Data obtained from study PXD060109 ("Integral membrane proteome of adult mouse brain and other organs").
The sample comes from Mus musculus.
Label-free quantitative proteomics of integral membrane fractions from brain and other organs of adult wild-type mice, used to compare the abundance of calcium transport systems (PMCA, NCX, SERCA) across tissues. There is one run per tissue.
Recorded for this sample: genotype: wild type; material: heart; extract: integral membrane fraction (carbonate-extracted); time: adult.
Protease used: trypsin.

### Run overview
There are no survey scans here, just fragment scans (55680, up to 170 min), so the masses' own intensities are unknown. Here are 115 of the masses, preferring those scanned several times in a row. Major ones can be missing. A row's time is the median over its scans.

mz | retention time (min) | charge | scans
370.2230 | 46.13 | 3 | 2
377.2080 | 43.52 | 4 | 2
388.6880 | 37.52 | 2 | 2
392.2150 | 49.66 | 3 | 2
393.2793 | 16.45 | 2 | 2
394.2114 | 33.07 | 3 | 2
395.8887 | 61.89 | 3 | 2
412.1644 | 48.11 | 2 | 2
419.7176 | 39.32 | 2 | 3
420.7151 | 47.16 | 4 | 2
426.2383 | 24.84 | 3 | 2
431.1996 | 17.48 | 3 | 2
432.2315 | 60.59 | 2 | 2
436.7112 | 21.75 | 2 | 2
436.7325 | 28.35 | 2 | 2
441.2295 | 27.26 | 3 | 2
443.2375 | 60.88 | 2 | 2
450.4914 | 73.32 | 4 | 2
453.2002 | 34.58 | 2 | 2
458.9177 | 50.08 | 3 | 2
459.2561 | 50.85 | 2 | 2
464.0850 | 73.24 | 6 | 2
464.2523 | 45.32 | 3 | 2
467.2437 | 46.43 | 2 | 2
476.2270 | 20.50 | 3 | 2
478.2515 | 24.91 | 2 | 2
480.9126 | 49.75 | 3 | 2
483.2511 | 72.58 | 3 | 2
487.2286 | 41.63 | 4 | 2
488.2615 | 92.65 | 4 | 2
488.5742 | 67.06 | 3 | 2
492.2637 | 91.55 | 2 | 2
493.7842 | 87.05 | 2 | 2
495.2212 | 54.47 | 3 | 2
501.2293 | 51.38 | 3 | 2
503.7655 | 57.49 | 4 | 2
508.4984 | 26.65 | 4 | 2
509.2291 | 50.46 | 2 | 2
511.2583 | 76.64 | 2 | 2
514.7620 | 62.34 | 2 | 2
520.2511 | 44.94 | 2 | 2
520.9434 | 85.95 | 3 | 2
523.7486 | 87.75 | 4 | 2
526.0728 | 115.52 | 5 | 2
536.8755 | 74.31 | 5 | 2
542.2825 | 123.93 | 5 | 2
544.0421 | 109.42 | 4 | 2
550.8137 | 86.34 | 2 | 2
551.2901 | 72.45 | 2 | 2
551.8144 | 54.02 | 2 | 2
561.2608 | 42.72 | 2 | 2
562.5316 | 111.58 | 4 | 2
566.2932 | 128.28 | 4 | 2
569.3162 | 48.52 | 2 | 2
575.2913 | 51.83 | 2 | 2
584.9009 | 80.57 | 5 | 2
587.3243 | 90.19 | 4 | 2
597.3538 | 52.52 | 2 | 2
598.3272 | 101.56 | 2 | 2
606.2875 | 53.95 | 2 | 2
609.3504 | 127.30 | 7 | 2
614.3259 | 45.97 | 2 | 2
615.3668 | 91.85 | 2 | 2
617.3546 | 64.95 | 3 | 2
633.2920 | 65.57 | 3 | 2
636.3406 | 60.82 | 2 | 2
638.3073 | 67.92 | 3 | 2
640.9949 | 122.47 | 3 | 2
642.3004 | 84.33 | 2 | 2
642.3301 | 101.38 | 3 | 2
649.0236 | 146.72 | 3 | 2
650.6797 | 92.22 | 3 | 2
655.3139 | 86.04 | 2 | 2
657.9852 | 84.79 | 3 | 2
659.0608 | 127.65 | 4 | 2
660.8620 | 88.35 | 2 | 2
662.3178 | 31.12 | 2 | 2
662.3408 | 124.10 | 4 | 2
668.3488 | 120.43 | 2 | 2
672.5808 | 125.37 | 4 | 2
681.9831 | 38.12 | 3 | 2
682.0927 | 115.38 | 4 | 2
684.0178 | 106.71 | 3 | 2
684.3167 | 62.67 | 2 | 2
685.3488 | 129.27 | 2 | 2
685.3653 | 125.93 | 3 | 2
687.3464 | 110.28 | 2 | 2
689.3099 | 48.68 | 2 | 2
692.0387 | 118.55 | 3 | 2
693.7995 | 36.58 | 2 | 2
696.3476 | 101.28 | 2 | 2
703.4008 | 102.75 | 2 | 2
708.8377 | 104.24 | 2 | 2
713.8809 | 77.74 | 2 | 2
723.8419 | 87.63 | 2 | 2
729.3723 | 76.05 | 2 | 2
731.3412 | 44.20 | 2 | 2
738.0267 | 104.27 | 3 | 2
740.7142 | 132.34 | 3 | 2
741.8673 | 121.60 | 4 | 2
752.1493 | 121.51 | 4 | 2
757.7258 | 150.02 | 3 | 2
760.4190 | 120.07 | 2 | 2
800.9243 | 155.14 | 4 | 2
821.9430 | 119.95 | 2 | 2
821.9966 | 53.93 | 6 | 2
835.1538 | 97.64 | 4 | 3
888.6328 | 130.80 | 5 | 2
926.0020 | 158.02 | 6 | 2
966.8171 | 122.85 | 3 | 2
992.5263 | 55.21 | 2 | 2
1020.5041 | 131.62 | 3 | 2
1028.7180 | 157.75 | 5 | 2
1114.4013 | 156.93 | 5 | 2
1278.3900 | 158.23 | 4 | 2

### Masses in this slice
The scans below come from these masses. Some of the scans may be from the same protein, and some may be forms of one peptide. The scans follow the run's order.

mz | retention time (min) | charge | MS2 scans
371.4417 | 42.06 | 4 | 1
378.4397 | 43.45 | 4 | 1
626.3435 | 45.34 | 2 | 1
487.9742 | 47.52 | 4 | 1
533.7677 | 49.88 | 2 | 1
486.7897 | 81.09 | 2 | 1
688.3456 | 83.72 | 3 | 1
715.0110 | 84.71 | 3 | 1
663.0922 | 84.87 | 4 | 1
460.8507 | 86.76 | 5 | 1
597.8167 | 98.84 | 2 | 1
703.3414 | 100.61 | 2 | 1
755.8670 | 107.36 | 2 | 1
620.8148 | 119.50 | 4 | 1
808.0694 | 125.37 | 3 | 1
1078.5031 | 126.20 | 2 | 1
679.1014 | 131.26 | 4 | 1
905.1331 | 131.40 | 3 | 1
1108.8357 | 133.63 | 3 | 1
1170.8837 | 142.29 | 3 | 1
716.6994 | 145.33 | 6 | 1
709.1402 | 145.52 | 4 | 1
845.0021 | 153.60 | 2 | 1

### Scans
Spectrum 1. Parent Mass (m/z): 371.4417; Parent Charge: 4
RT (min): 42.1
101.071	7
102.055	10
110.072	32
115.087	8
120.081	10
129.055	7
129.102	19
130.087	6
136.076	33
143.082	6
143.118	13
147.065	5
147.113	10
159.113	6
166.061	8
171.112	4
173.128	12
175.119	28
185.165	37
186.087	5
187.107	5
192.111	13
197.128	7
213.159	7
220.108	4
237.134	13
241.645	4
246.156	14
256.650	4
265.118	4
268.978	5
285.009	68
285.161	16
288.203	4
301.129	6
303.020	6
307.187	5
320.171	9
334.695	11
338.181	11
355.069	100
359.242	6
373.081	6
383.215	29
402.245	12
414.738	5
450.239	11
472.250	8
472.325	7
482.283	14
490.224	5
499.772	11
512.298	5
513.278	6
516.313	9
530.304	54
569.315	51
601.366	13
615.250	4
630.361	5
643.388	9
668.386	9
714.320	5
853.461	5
Potential peptides:
  TVHYEGGAVSVHAR | almost certain
Source protein: Ryanodine receptor 2 (Ryr2, E9Q401)
Peak labels:
imm. E: 102.055
imm. H: 110.072
imm. Y: 136.076
a2: 173.128
y1: 175.119
int. GGA: 186.087
y3 2+: 192.111
y4 2+: 241.645
y2: 246.156
y5 2+: 285.161
b3-H2O: 320.171
y6 2+: 334.695
b3: 338.181
y3: 383.215
y4: 482.283
y5: 569.315
y6: 668.386
y9: 853.461

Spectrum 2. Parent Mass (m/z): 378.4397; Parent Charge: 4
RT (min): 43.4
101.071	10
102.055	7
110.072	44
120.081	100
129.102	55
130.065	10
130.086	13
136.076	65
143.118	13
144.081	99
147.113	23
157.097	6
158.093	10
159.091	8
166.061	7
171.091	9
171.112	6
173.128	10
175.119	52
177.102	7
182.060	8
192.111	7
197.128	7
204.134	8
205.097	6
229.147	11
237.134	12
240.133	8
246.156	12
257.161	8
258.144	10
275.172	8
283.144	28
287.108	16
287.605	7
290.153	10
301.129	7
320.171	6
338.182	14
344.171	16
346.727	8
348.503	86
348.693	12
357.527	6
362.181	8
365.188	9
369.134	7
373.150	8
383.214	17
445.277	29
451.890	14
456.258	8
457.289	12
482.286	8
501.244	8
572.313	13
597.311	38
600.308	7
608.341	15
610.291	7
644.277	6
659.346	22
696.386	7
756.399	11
Relative to scan 1, the neutral mass is about 27.99 Da heavier. The peaks in common include that scan's b3, y1, y2, y3, y3 2+ and y4. Moved by the same mass, divided by the ion's charge: scan 1's y5 to 597.311, y6 2+ to 348.693.
Potential peptides:
  TVHYEGGAVS[Formyl]VHAR | highly likely
Source protein: Ryanodine receptor 2 (Ryr2, E9Q401)
Peak labels:
imm. E: 102.055
imm. H: 110.072
imm. Y: 136.076
y1-NH3: 158.093
a2: 173.128
y1: 175.119
y3 2+: 192.111
y2: 246.156
y5-H2O 2+: 290.153
b3-H2O: 320.171
b3: 338.182
y6 2+: 348.693
y3: 383.214
y4: 482.286
b4: 501.244
y5: 597.311

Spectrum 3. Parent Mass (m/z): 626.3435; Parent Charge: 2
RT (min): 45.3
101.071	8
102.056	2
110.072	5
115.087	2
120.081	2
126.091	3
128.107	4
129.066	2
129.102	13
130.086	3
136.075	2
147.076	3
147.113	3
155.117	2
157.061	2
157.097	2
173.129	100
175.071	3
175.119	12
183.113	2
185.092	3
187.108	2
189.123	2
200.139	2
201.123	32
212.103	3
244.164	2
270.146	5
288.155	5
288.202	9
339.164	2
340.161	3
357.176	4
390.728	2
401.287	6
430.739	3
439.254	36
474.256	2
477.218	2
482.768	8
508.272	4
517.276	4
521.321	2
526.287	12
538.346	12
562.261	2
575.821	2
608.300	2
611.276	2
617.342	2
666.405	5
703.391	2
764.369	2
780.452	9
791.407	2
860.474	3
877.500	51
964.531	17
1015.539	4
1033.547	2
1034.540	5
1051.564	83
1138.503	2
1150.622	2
Potential peptides:
  TVSSPNQHLLR | almost certain
Source protein: Ryanodine receptor 2 (Ryr2, E9Q401)
Peak labels:
imm. Q: 101.071
imm. H: 110.072
int. SS-CO: 147.076
int. SS-H2O: 157.061
int. SP-CO: 157.097
a2: 173.129
int. SS: 175.071
y1: 175.119
b2-H2O: 183.113
int. SP: 185.092
int. VS: 187.108
b2: 201.123
int. PN: 212.103
b3-H2O: 270.146
b3: 288.155
y2: 288.202
int. PNQ: 340.161
b4-H2O: 357.176
y6 2+: 390.728
y3: 401.287
y7-NH3 2+: 430.739
y7 2+: 439.254
y8-NH3 2+: 474.256
int. PNQH: 477.218
y8 2+: 482.768
y9-H2O 2+: 517.276
y4-NH3: 521.321
y9 2+: 526.287
y4: 538.346
y10 2+: 575.821
prec-H2O 2+: 617.342
y5: 666.405
int. PNQHLL: 703.391
y6: 780.452
y7-NH3: 860.474
y7: 877.500
y8: 964.531
y9-H2O: 1033.547
y9-NH3: 1034.540
y9: 1051.564
y10: 1150.622

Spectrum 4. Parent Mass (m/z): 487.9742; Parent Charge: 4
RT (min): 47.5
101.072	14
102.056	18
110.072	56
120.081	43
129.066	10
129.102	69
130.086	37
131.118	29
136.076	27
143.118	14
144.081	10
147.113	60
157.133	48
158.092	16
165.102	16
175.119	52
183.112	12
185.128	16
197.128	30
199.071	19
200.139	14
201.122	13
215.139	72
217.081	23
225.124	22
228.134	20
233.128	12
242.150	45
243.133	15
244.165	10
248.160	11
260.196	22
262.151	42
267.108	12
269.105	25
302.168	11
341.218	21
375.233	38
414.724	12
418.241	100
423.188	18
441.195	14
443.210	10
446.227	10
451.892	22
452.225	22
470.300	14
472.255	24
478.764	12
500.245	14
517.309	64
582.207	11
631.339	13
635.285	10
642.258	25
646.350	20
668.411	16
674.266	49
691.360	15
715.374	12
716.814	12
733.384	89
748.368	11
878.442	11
Potential peptides:
  AIMHHEGHM[Oxidation]DDGLNLSR | about even
  AIM[Oxidation]HHEGHMDDGLNLSR | less likely
Source protein: Ryanodine receptor 2 (Ryr2, E9Q401)
Peak labels (top candidate):
imm. E: 102.056
imm. H: 110.072
a2: 157.133
y1-NH3: 158.092
y1: 175.119
b2: 185.128
y2: 262.151
int. LNL: 341.218
y3: 375.233
y4-NH3: 472.255
b12 2+: 674.266
Likely co-fragmented peptide: ELSEVGSVR, 2+, precursor 488.26. Ions: b2 243.133, y4 418.241, y5 517.309, y6 646.350, y7 733.384

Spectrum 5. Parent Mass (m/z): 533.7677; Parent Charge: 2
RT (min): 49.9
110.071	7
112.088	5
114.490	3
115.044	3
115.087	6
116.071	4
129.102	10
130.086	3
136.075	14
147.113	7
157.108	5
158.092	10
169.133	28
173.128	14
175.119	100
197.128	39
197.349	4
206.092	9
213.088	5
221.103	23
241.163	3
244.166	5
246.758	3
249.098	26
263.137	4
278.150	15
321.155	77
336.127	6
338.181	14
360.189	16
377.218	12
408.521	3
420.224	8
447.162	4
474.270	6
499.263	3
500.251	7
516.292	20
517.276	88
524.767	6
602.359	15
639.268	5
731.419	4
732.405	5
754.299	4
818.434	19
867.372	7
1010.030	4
Potential peptides:
  [Gln->pyro-Glu]-QHSESLNIR | highly likely
Source protein: Intercellular adhesion molecule 2 (Icam2, P35330)
Peak labels:
imm. H: 110.071
imm. R-NH3: 112.088
y1-H2O: 157.108
y1-NH3: 158.092
y1: 175.119
a2: 221.103
b2: 249.098
b3: 336.127
b4-H2O: 447.162
prec-H2O 2+: 524.767
y5: 602.359
y7: 818.434

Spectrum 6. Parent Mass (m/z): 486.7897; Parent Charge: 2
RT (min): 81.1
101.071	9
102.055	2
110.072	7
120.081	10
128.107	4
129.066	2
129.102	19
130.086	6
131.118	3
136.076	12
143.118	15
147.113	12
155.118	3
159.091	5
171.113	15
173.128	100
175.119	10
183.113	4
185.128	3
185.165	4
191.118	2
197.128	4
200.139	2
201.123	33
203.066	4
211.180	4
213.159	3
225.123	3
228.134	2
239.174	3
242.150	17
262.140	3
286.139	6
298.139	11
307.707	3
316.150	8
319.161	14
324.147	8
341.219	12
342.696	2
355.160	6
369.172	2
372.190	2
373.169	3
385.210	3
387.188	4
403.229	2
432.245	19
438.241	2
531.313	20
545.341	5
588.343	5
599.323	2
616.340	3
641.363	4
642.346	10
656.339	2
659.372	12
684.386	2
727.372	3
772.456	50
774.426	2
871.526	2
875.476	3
Potential peptides:
  TVLQVLGDK | almost certain
Source protein: Megakaryocyte and platelet inhibitory receptor G6b (Mpig6b, D7PDD4)
Peak labels:
imm. Q: 101.071
y1-H2O: 129.102
y1-NH3: 130.086
int. LG-CO: 143.118
y1: 147.113
int. LG: 171.113
a2: 173.128
b2-H2O: 183.113
int. VL-CO: 185.165
int. QV-CO: 200.139
b2: 201.123
int. VL: 213.159
int. QV: 228.134
int. LQ: 242.150
y2: 262.140
int. LGD: 286.139
y3: 319.161
int. VLQ: 341.219
int. VLGD: 385.210
y4: 432.245
y5: 531.313
y6-H2O: 641.363
y6-NH3: 642.346
y6: 659.372
y7: 772.456
y8: 871.526

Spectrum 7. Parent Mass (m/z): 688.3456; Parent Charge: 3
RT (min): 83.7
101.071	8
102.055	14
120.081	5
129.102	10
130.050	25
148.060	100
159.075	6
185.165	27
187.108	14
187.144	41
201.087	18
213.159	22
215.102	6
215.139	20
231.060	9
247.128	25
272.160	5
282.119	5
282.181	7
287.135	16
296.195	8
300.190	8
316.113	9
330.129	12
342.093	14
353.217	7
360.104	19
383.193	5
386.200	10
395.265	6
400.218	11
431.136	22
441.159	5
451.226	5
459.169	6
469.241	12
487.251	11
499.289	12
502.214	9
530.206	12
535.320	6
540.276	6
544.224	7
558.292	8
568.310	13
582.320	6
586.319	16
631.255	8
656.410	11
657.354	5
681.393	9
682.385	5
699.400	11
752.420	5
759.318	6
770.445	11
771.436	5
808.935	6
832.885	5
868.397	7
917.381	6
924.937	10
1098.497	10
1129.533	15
Potential peptides:
  TLLALGC[Carbamidomethyl]HVGIADEHAEEK | highly likely
Source protein: Ryanodine receptor 2 (Ryr2, E9Q401)
Peak labels:
imm. E: 102.055
y1-H2O: 129.102
a2: 187.144
b2: 215.139
b11 2+: 568.310
y15 2+: 832.885
y16 2+: 868.397
y17 2+: 924.937
y10: 1098.497

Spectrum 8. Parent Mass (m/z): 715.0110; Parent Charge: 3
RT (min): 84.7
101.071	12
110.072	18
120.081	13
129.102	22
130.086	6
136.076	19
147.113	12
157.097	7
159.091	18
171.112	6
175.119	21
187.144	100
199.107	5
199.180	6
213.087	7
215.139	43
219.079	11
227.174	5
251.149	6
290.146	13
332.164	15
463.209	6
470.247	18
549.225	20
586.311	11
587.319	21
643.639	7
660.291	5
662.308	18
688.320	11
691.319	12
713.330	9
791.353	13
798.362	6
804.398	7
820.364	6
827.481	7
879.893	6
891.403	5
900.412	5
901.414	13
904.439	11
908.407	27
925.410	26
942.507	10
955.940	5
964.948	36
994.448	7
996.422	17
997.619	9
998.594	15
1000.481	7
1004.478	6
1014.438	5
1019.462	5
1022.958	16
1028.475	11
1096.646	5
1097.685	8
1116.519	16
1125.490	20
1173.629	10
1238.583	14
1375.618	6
Potential peptides:
  TLLGYGYHLEAPDQDHASR | almost certain
Source protein: Ryanodine receptor 2 (Ryr2, E9Q401)
Peak labels:
imm. Q: 101.071
imm. H: 110.072
imm. Y: 136.076
int. LG: 171.112
y1: 175.119
a2: 187.144
int. LL-CO: 199.180
int. PD: 213.087
b2: 215.139
int. LL: 227.174
int. HL: 251.149
y8 2+: 463.209
y4: 470.247
b6-H2O: 587.319
y12 2+: 688.320
y6: 713.330
y14 2+: 798.362
y15 2+: 879.893
y16 2+: 908.407
y8: 925.410
y17-H2O 2+: 955.940
y17 2+: 964.948
y10: 1125.490
y11: 1238.583

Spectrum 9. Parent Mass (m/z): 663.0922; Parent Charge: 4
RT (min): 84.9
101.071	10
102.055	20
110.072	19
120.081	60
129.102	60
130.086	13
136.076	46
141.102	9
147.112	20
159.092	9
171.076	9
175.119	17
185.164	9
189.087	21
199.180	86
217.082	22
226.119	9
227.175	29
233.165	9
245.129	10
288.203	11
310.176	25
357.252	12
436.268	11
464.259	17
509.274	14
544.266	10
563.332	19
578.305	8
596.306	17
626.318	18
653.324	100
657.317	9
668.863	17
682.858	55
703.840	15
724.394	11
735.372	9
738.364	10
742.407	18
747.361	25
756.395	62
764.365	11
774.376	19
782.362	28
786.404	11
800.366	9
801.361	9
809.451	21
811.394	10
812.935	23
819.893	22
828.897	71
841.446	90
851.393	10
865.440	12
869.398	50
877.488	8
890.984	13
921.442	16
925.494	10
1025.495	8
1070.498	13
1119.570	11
Potential peptides:
  LVNHVSSM[Oxidation]RPNIFLGVSEGSAQYK | almost certain
Source protein: Ryanodine receptor 2 (Ryr2, E9Q401)
Peak labels:
imm. Q: 101.071
imm. E: 102.055
imm. H: 110.072
imm. F: 120.081
y1-H2O: 129.102
y1-NH3: 130.086
imm. Y: 136.076
y1: 147.112
a2: 185.164
int. SE-CO: 189.087
int. SE: 217.082
y2: 310.176
a4: 436.268
b4: 464.259
y4: 509.274
b5: 563.332
y5: 596.306
b11 2+: 626.318
y6: 653.324
b12 2+: 682.858
b13 2+: 756.395
y7-H2O: 764.365
y7: 782.362
b14 2+: 812.935
b15 2+: 841.446
y8-H2O: 851.393
y8: 869.398
b16 2+: 890.984
b17-H2O 2+: 925.494
y10: 1025.495
b10-H2O: 1119.570

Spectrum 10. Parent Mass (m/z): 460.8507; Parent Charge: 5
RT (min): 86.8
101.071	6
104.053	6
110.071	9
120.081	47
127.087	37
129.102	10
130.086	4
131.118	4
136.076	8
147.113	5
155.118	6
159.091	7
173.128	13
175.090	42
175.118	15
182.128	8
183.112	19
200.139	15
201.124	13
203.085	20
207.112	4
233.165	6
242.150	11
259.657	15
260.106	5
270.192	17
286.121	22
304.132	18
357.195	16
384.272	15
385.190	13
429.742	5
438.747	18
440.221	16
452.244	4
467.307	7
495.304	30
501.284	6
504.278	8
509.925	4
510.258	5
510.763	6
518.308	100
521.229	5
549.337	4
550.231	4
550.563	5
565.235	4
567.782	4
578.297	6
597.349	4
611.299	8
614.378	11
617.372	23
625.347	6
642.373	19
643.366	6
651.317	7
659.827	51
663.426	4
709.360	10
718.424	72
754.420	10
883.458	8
Potential peptides:
  RLPQFLQVPSNHEHIEVTR | almost certain
Source protein: Ryanodine receptor 2 (Ryr2, E9Q401)
Peak labels:
imm. Q: 101.071
imm. H: 110.071
imm. F: 120.081
b2-NH3 2+: 127.087
y1: 175.118
b2: 270.192
y11 3+: 440.221
a4: 467.307
b4: 495.304
y4: 504.278
y8 2+: 510.763
int. PSNHE: 565.235
y9 2+: 567.782
y10 2+: 611.299
a5: 614.378
b5-NH3: 625.347
b5: 642.373
y11-NH3 2+: 651.317
y11 2+: 659.827
y12 2+: 709.360
y6: 754.420
y7: 883.458

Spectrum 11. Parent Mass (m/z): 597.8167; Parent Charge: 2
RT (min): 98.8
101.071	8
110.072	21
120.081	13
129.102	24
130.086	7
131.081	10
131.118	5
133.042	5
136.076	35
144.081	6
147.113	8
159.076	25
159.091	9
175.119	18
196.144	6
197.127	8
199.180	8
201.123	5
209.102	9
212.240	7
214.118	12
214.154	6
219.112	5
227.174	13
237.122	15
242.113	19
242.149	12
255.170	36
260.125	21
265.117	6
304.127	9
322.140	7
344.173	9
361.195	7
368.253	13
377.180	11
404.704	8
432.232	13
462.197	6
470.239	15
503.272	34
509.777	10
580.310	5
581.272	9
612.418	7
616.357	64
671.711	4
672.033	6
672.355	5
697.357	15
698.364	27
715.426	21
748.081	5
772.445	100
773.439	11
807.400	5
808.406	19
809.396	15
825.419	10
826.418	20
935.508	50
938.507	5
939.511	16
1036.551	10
Potential peptides:
  TGTYGVLAAWR | almost certain
Source protein: Intercellular adhesion molecule 2 (Icam2, P35330)
Peak labels:
a2: 131.081
imm. Y: 136.076
b2: 159.076
imm. W: 159.091
y1: 175.119
int. TY-CO: 237.122
b3-H2O: 242.113
b3: 260.125
int. TY: 265.117
int. GTY-H2O: 304.127
int. GTY: 322.140
y2-NH3: 344.173
y2: 361.195
y3: 432.232
b5-H2O: 462.197
y4: 503.272
y9-H2O 2+: 509.777
y5: 616.357
y6: 715.426
y7: 772.445
y8: 935.508
y9: 1036.551

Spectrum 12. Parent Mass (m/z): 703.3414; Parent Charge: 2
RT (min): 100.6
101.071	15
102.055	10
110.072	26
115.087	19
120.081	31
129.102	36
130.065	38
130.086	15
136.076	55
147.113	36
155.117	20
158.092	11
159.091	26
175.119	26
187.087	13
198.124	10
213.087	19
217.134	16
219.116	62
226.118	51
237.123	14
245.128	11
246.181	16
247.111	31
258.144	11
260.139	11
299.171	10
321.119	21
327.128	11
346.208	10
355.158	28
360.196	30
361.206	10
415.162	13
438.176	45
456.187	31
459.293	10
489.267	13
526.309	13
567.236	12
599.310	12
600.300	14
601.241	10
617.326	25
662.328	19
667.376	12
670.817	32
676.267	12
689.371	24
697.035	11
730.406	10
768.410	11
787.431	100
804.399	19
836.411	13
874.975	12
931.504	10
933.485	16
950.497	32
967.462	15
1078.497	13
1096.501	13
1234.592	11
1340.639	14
Potential peptides:
  [Gln->pyro-Glu]-QGWTYGIQQDVK | almost certain
Source protein: Ryanodine receptor 2 (Ryr2, E9Q401)
Peak labels:
imm. Q: 101.071
y1-H2O: 129.102
y1-NH3: 130.086
imm. Y: 136.076
y1: 147.113
imm. W: 159.091
y2: 246.181
int. GIQ: 299.171
y3: 361.206
b4-H2O: 438.176
b4: 456.187
y4: 489.267
y5-H2O: 599.310
y5-NH3: 600.300
b5-H2O: 601.241
y5: 617.326
b6: 676.267
y6: 730.406
y7: 787.431
y8: 950.497

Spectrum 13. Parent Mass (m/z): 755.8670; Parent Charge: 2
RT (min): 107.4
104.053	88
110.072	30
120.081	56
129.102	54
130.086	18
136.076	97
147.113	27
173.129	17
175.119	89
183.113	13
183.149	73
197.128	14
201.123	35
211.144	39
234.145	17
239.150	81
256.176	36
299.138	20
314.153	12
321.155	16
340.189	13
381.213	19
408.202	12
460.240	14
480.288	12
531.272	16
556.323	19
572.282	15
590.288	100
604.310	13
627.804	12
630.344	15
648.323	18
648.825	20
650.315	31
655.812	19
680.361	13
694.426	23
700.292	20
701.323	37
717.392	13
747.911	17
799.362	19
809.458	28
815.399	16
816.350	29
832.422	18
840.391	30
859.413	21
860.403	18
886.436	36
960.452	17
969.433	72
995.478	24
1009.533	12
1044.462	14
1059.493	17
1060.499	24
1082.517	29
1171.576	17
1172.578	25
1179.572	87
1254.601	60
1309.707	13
Potential peptides:
  LSMPIEC[Carbamidomethyl]AEVFSK | almost certain
Source protein: Ryanodine receptor 2 (Ryr2, E9Q401)
Peak labels:
imm. M: 104.053
imm. F: 120.081
y1-H2O: 129.102
y1-NH3: 130.086
y1: 147.113
a2: 173.129
b2-H2O: 183.113
b2: 201.123
y2: 234.145
b3-H2O: 314.153
int. PIE: 340.189
y3: 381.213
y10 2+: 590.288
y11 2+: 655.812
y6: 680.361
int. PIEC[Carbamidomethyl]AE: 700.292
y7: 840.391
y8: 969.433
y9: 1082.517
y10: 1179.572
Likely co-fragmented peptide: RGTGGVDTAAVADVYDISNIDR, 3+, precursor 755.71. Ions: y1 175.119, y6 717.392, b9 815.399, y7 832.422, b10 886.436, y8 995.478, b13 1171.576

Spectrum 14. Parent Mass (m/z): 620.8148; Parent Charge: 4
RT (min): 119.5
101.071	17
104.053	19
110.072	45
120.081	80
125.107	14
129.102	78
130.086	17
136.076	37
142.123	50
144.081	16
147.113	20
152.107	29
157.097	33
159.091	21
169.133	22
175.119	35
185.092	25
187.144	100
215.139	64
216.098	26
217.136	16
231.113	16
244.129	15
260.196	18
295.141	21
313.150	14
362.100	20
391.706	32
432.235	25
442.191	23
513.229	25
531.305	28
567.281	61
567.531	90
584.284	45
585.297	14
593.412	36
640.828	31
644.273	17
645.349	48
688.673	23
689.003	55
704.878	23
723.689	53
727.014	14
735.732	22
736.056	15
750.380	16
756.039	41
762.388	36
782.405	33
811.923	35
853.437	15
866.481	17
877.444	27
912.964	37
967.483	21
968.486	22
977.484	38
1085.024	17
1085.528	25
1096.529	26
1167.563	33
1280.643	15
Potential peptides:
  LTPSQEAMVDKLAENAHNVWAR | almost certain
Source protein: Ryanodine receptor 2 (Ryr2, E9Q401)
Peak labels:
imm. Q: 101.071
imm. M: 104.053
imm. H: 110.072
int. PS-CO: 157.097
imm. W: 159.091
y1: 175.119
int. PS: 185.092
a2: 187.144
b2: 215.139
int. SQ: 216.098
int. DK: 244.129
int. PSQ-H2O: 295.141
int. PSQ: 313.150
y6 2+: 391.706
y3: 432.235
int. PSQE: 442.191
int. PSQEA: 513.229
y4: 531.305
y20 4+: 567.281
y20 4+ 13C: 567.531
y10 2+: 584.284
y15 3+: 585.297
y11 2+: 640.828
int. PSQEAM: 644.273
y5: 645.349
y12 2+: 704.878
y19 3+: 723.689
y20 3+: 756.039
y13 2+: 762.388
y6: 782.405
y14 2+: 811.923
y7: 853.437
y15 2+: 877.444
y16 2+: 912.964
y8: 967.483
y17-H2O 2+: 968.486
y17 2+: 977.484
y19 2+: 1085.024
y19 2+ 13C: 1085.528
y9: 1096.529
y10: 1167.563
y11: 1280.643

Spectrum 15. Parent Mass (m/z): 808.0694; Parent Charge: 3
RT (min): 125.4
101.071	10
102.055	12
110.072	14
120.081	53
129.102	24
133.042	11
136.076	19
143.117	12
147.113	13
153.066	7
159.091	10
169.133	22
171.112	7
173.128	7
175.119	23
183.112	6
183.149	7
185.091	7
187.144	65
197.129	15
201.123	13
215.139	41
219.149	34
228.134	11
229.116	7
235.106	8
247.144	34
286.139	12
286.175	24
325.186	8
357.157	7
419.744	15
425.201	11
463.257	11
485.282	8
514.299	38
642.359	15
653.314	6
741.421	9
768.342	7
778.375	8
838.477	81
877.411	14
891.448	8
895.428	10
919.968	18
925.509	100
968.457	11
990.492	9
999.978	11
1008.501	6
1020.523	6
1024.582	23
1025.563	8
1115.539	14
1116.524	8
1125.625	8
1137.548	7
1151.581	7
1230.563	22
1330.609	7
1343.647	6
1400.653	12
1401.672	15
Potential peptides:
  VFVGEDFTIEC[Carbamidomethyl]TVSPVQPLER | almost certain
Source protein: Intercellular adhesion molecule 2 (Icam2, P35330)
Peak labels:
imm. Q: 101.071
imm. E: 102.055
imm. F: 120.081
imm. C(cam): 133.042
int. PV-CO: 169.133
int. TV-CO: 173.128
y1: 175.119
int. TV-H2O: 183.112
int. SP: 185.091
int. TI-CO: 187.144
int. PV: 197.129
int. TV: 201.123
int. TI: 215.139
a2: 219.149
int. VQ: 228.134
b2: 247.144
int. VGE: 286.139
int. PVQ: 325.186
y7 2+: 419.744
y8 2+: 463.257
y4: 514.299
y5: 642.359
y6: 741.421
y7: 838.477
b8-H2O: 877.411
b8: 895.428
y8: 925.509
b9-H2O: 990.492
b9: 1008.501
y9: 1024.582
y10: 1125.625
b10: 1137.548

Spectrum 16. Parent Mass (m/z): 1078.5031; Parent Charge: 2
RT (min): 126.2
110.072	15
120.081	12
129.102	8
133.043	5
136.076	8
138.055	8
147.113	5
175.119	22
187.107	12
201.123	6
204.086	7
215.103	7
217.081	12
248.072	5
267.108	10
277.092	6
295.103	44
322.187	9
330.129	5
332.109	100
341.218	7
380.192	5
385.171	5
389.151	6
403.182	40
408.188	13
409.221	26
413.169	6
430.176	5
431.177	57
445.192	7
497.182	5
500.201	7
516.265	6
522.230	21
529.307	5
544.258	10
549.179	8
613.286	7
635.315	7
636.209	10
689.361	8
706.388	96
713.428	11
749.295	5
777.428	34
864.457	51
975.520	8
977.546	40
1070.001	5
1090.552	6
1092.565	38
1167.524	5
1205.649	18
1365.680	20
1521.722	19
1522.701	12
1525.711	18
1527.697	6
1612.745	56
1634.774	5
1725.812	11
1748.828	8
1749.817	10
Potential peptides:
  TDDVISC[Carbamidomethyl]C[Carbamidomethyl]LDLSAPSISFR | almost certain
Source protein: Ryanodine receptor 2 (Ryr2, E9Q401)
Peak labels:
imm. F: 120.081
imm. C(cam): 133.043
y1: 175.119
int. DV-CO: 187.107
int. IS: 201.123
int. DV: 215.103
b2: 217.081
int. SC[Carbamidomethyl]: 248.072
y2: 322.187
int. DDV: 330.129
b3: 332.109
int. C[Carbamidomethyl]LD: 389.151
a4: 403.182
y3: 409.221
b4-H2O: 413.169
b4: 431.177
a5: 516.265
b5: 544.258
int. C[Carbamidomethyl]C[Carbamidomethyl]LD: 549.179
b6-H2O: 613.286
y6-NH3: 689.361
y6: 706.388
y7: 777.428
y8: 864.457
y9: 977.546
y10: 1092.565
y11: 1205.649
y12: 1365.680
y13: 1525.711
y14: 1612.745
y15: 1725.812

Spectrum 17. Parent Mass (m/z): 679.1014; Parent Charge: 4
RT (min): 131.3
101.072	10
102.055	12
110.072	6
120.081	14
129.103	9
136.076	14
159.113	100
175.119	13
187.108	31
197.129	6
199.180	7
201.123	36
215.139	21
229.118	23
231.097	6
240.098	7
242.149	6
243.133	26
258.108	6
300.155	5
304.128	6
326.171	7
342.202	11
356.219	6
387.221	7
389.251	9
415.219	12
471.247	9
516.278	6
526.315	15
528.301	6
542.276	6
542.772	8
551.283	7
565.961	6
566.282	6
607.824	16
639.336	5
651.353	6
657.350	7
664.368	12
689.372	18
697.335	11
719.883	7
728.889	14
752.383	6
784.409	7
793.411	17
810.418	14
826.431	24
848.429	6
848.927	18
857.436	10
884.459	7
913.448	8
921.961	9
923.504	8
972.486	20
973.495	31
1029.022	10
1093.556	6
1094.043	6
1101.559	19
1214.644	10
Potential peptides:
  SVDILELTEQEELLQFHYHTLR | almost certain
Source protein: Ryanodine receptor 2 (Ryr2, E9Q401)
Peak labels:
imm. Q: 101.072
imm. E: 102.055
imm. H: 110.072
imm. F: 120.081
imm. Y: 136.076
a2: 159.113
y1: 175.119
b2: 187.108
int. LT-H2O: 197.129
int. DI-CO: 201.123
int. LT: 215.139
int. DI: 229.118
int. TE: 231.097
int. EQ-H2O: 240.098
int. LQ: 242.149
int. LE: 243.133
int. EQ: 258.108
int. DIL: 342.202
int. ILE: 356.219
a4: 387.221
y3: 389.251
b4: 415.219
int. DILE: 471.247
y4: 526.315
b5: 528.301
y8-H2O 2+: 542.276
y8-NH3 2+: 542.772
y8 2+: 551.283
y9 2+: 607.824
b6-H2O: 639.336
b6: 657.350
y10 2+: 664.368
y5: 689.372
y11-H2O 2+: 719.883
y11 2+: 728.889
y12-H2O 2+: 784.409
y12 2+: 793.411
y6: 826.431
y13-H2O 2+: 848.429
y13-NH3 2+: 848.927
y13 2+: 857.436
y14-NH3 2+: 913.448
y14 2+: 921.961
y15 2+: 972.486
y7: 973.495
y16 2+: 1029.022
y17 2+: 1093.556
y8: 1101.559
y9: 1214.644

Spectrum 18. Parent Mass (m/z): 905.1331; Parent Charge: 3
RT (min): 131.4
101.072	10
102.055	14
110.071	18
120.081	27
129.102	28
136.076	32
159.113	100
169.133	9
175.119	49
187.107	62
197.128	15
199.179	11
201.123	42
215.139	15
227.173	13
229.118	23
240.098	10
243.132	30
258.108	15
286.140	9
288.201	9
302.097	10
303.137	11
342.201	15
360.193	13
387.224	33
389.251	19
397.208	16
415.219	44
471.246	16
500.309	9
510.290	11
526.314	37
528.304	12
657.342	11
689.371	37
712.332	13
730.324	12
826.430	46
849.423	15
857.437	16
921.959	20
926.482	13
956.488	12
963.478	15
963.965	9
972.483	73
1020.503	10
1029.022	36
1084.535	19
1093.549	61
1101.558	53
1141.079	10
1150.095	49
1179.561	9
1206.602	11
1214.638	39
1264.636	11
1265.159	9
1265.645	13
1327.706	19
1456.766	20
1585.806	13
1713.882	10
Same neutral mass as scan 17, in a different charge state and at about the same time. Shared peaks include scan 17's y6, y8, y9, y13 2+, y14 2+, y15 2+, y16 2+ and y17 2+.
Potential peptides:
  SVDILELTEQEELLQFHYHTLR | almost certain
Source protein: Ryanodine receptor 2 (Ryr2, E9Q401)
Peak labels:
imm. Q: 101.072
imm. E: 102.055
imm. H: 110.071
imm. F: 120.081
imm. Y: 136.076
a2: 159.113
y1: 175.119
b2: 187.107
int. LT-H2O: 197.128
int. IL-CO: 199.179
int. DI-CO: 201.123
int. LT: 215.139
int. IL: 227.173
int. DI: 229.118
int. EQ-H2O: 240.098
int. LE: 243.132
int. EQ: 258.108
y2: 288.201
int. DIL: 342.201
a4: 387.224
y3: 389.251
b4-H2O: 397.208
b4: 415.219
int. DILE: 471.246
a5: 500.309
b5-H2O: 510.290
y4: 526.314
b5: 528.304
b6: 657.342
y5: 689.371
y6: 826.430
y13 2+: 857.437
y14 2+: 921.959
y7-NH3: 956.488
y15-H2O 2+: 963.478
y15-NH3 2+: 963.965
y15 2+: 972.483
y16-NH3 2+: 1020.503
y16 2+: 1029.022
y8-NH3: 1084.535
y17 2+: 1093.549
y8: 1101.558
y18-H2O 2+: 1141.079
y18 2+: 1150.095
y9: 1214.638
y10: 1327.706
y11: 1456.766
y12: 1585.806
y13: 1713.882

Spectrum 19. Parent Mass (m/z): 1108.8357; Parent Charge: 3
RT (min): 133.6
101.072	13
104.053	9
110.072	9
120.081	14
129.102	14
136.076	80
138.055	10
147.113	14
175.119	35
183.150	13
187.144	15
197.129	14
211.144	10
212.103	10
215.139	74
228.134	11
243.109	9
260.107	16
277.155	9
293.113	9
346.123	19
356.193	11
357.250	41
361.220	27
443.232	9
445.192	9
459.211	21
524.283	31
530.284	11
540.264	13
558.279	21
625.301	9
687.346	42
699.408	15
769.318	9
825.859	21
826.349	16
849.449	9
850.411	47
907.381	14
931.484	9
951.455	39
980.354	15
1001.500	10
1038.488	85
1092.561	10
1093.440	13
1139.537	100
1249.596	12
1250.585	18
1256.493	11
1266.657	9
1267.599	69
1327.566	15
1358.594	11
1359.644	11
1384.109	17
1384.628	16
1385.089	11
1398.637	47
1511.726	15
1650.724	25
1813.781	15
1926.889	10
Potential peptides:
  LTEDVLADDRDDYEYLMQTSTYYYSVR | almost certain
Source protein: Ryanodine receptor 2 (Ryr2, E9Q401)
Peak labels:
imm. Q: 101.072
imm. M: 104.053
imm. Y: 136.076
y1: 175.119
a2: 187.144
b2-H2O: 197.129
b2: 215.139
int. MQ: 260.107
int. YL: 277.155
int. YE: 293.113
int. TED: 346.123
y3: 361.220
int. TEDV: 445.192
b4: 459.211
y4: 524.283
a5: 530.284
b5-H2O: 540.264
b5: 558.279
y10-H2O 2+: 625.301
y5: 687.346
b14 2+: 825.859
y6: 850.411
b15 2+: 907.381
y7: 951.455
y8: 1038.488
y9: 1139.537
y10-H2O: 1249.596
y10-NH3: 1250.585
y10: 1267.599
y21 2+: 1327.566
b12: 1358.594
y22 2+: 1384.109
y11: 1398.637
y12: 1511.726
b14: 1650.724
b15: 1813.781

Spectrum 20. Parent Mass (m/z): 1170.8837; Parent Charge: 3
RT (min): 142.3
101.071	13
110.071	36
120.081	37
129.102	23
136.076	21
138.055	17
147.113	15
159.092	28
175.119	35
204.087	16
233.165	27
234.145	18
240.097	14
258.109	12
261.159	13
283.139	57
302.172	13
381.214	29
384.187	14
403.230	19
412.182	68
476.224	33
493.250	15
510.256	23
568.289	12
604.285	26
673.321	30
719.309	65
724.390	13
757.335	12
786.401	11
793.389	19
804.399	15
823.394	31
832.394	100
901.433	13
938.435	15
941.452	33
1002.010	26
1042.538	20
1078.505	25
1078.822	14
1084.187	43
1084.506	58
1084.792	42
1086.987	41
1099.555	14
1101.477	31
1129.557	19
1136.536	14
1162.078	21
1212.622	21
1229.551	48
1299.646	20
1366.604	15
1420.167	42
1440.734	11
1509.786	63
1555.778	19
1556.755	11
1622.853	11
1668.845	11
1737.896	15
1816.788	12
Potential peptides:
  IFPGQEPANVWVGWITSDFHQYDTGFDLDR | highly likely
Source protein: Ryanodine receptor 2 (Ryr2, E9Q401)
Peak labels:
imm. Q: 101.071
imm. H: 110.071
imm. F: 120.081
imm. Y: 136.076
imm. W: 159.092
y1: 175.119
a2: 233.165
b2: 261.159
int. PGQ: 283.139
int. ITS: 302.172
y3: 403.230
int. PGQE: 412.182
int. PANVW: 568.289
y12 2+: 757.335
y7: 823.394
y8: 938.435
y18 2+: 1086.987
y9: 1101.477
y19 2+: 1136.536
y10: 1229.551
y11: 1366.604
y24 2+: 1420.167
y15: 1816.788

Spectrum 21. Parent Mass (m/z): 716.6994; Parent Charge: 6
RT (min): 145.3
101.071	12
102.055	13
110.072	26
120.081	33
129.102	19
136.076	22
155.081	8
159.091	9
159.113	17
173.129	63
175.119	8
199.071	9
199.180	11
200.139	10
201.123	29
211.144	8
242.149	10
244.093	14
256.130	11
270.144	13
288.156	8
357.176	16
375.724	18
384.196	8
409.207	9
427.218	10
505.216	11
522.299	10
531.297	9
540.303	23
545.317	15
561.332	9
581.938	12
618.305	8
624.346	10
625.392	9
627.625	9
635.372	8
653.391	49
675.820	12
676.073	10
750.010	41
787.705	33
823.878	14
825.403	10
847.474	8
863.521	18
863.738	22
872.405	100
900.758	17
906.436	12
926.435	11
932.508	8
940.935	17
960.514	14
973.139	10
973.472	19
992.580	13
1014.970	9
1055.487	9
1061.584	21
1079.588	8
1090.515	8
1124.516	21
Potential peptides:
  LPTIDLPIESVSLSLQDLIGYFHPPDEHLEHEDKQNR | highly likely
Source protein: Ryanodine receptor 2 (Ryr2, E9Q401)
Peak labels:
imm. Q: 101.071
imm. E: 102.055
imm. H: 110.072
imm. F: 120.081
imm. Y: 136.076
int. SL-CO: 173.129
y1: 175.119
int. SL: 201.123
b2: 211.144
int. LQ: 242.149
int. QD: 244.093
int. SLS-H2O: 270.144
int. SLS: 288.156
int. LQD: 357.176
int. PTID: 427.218
int. GYFH: 505.216
b5-H2O: 522.299
b5: 540.303
y4: 545.317
y14 3+: 581.938
a6: 625.392
y15 3+: 627.625
b6-H2O: 635.372
b6: 653.391
y18 3+: 750.010
y19 3+: 787.705
y13 2+: 823.878
y20 3+: 825.403
b8: 863.521
y21 3+: 863.738
y14 2+: 872.405
y22 3+: 906.436
y7: 926.435
y15 2+: 940.935
y24 3+: 973.139
y24 3+ 13C: 973.472
b9: 992.580
y8: 1055.487
b10-H2O: 1061.584
b10: 1079.588
y18 2+: 1124.516

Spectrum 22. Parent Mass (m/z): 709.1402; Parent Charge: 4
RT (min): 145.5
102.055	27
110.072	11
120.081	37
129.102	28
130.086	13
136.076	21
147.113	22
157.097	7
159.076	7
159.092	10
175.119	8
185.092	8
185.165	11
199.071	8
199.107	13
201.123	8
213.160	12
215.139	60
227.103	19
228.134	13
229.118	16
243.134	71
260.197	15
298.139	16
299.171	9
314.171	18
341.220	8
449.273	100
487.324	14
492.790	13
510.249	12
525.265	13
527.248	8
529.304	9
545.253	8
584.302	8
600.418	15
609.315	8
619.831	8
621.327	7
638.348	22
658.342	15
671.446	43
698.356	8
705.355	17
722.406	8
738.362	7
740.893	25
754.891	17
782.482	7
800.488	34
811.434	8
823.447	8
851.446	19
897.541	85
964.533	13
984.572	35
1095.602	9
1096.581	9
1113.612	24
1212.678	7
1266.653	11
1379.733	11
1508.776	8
Potential peptides:
  LEASSGILEVLHC[Carbamidomethyl]VLVESPEALNIIK | almost certain
Source protein: Ryanodine receptor 2 (Ryr2, E9Q401)
Peak labels:
imm. E: 102.055
imm. H: 110.072
y1-H2O: 129.102
y1-NH3: 130.086
y1: 147.113
int. SP-CO: 157.097
int. AS: 159.076
int. SP: 185.092
int. VL-CO: 185.165
int. PE-CO: 199.107
int. EV-CO: 201.123
int. VL: 213.160
a2: 215.139
int. PE: 227.103
int. LN: 228.134
int. EV: 229.118
b2: 243.134
y2: 260.197
int. PEA: 298.139
int. ALN: 299.171
b3: 314.171
int. LNI: 341.220
y8 2+: 449.273
y4: 487.324
y9 2+: 492.790
int. VLHC[Carbamidomethyl]: 510.249
int. PEALN: 525.265
b6-H2O: 527.248
b6: 545.253
int. PEALNI: 638.348
b7: 658.342
y6: 671.446
b13 2+: 705.355
b14 2+: 754.891
y7-H2O: 782.482
y7: 800.488
b15 2+: 811.434
y8: 897.541
y9: 984.572
y10-H2O: 1095.602
y10-NH3: 1096.581
y10: 1113.612
y11: 1212.678
b14: 1508.776

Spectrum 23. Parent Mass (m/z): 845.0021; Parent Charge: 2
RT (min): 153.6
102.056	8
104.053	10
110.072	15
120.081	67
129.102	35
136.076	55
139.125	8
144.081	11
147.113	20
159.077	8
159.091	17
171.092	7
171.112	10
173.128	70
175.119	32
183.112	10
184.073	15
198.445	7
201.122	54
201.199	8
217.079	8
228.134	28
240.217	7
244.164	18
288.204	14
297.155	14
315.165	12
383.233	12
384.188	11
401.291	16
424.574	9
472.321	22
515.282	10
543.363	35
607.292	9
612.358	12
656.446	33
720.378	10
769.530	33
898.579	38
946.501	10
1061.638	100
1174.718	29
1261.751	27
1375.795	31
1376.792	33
Potential peptides:
  SILNSLYELLAALIR | almost certain
Source protein: Ryanodine receptor 2 (Ryr2, E9Q401)
Peak labels:
imm. E: 102.056
imm. Y: 136.076
a2: 173.128
y1: 175.119
b2-H2O: 183.112
b2: 201.122
int. LN: 228.134
y2: 288.204
int. LNS-H2O: 297.155
int. LNS: 315.165
y3: 401.291
y4: 472.321
b5: 515.282
y5: 543.363
y6: 656.446
y7: 769.530
y8: 898.579
y9: 1061.638
y10: 1174.718
y11: 1261.751
y12: 1375.795
y12 13C: 1376.792

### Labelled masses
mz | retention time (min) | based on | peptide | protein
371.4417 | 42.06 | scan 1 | TVHYEGGAVSVHAR | Ryr2
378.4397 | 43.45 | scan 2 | TVHYEGGAVS[Formyl]VHAR | Ryr2
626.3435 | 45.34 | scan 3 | TVSSPNQHLLR | Ryr2
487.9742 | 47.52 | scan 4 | AIMHHEGHM[Oxidation]DDGLNLSR (site uncertain) | Ryr2
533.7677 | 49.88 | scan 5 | [Gln->pyro-Glu]-QHSESLNIR | Icam2
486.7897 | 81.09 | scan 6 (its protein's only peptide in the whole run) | TVLQVLGDK | Mpig6b (rests on one peptide)
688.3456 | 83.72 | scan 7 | TLLALGC[Carbamidomethyl]HVGIADEHAEEK | Ryr2
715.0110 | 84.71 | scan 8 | TLLGYGYHLEAPDQDHASR | Ryr2
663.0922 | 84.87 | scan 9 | LVNHVSSM[Oxidation]RPNIFLGVSEGSAQYK | Ryr2
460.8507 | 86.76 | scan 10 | RLPQFLQVPSNHEHIEVTR | Ryr2
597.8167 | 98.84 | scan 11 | TGTYGVLAAWR | Icam2
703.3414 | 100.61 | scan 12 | [Gln->pyro-Glu]-QGWTYGIQQDVK | Ryr2
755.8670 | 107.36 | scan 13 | LSMPIEC[Carbamidomethyl]AEVFSK | Ryr2
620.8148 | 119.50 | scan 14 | LTPSQEAMVDKLAENAHNVWAR | Ryr2
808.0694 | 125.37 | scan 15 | VFVGEDFTIEC[Carbamidomethyl]TVSPVQPLER | Icam2
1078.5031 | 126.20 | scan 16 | TDDVISC[Carbamidomethyl]C[Carbamidomethyl]LDLSAPSISFR | Ryr2
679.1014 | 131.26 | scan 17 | SVDILELTEQEELLQFHYHTLR | Ryr2
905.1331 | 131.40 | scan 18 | SVDILELTEQEELLQFHYHTLR | Ryr2
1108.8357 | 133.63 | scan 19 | LTEDVLADDRDDYEYLMQTSTYYYSVR | Ryr2
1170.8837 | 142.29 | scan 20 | IFPGQEPANVWVGWITSDFHQYDTGFDLDR | Ryr2
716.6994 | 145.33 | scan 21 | LPTIDLPIESVSLSLQDLIGYFHPPDEHLEHEDKQNR | Ryr2
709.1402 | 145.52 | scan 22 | LEASSGILEVLHC[Carbamidomethyl]VLVESPEALNIIK | Ryr2
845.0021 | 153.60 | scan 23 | SILNSLYELLAALIR | Ryr2

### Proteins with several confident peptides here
- Scans 1, 2, 3, 4, 7, 8, 9, 10, 12, 13, 14, 16, 17, 18, 19, 20, 21, 22 and 23: 17 peptides of Ryanodine receptor 2 (Ryr2, E9Q401). These scans cover residues 259-272, 391-407, 442-478, 528-542, 565-590, 648-671, 740-769, 942-960, 988-1009, 1014-1025, 1056-1074, 1254-1272, 1304-1316, 1405-1461 and 1639-1660 of its 4966 residues.
- Scans 5, 11 and 15: 3 peptides of Intercellular adhesion molecule 2 (Icam2, P35330). These scans cover residues 99-107, 124-144 and 256-266 of its 277 residues.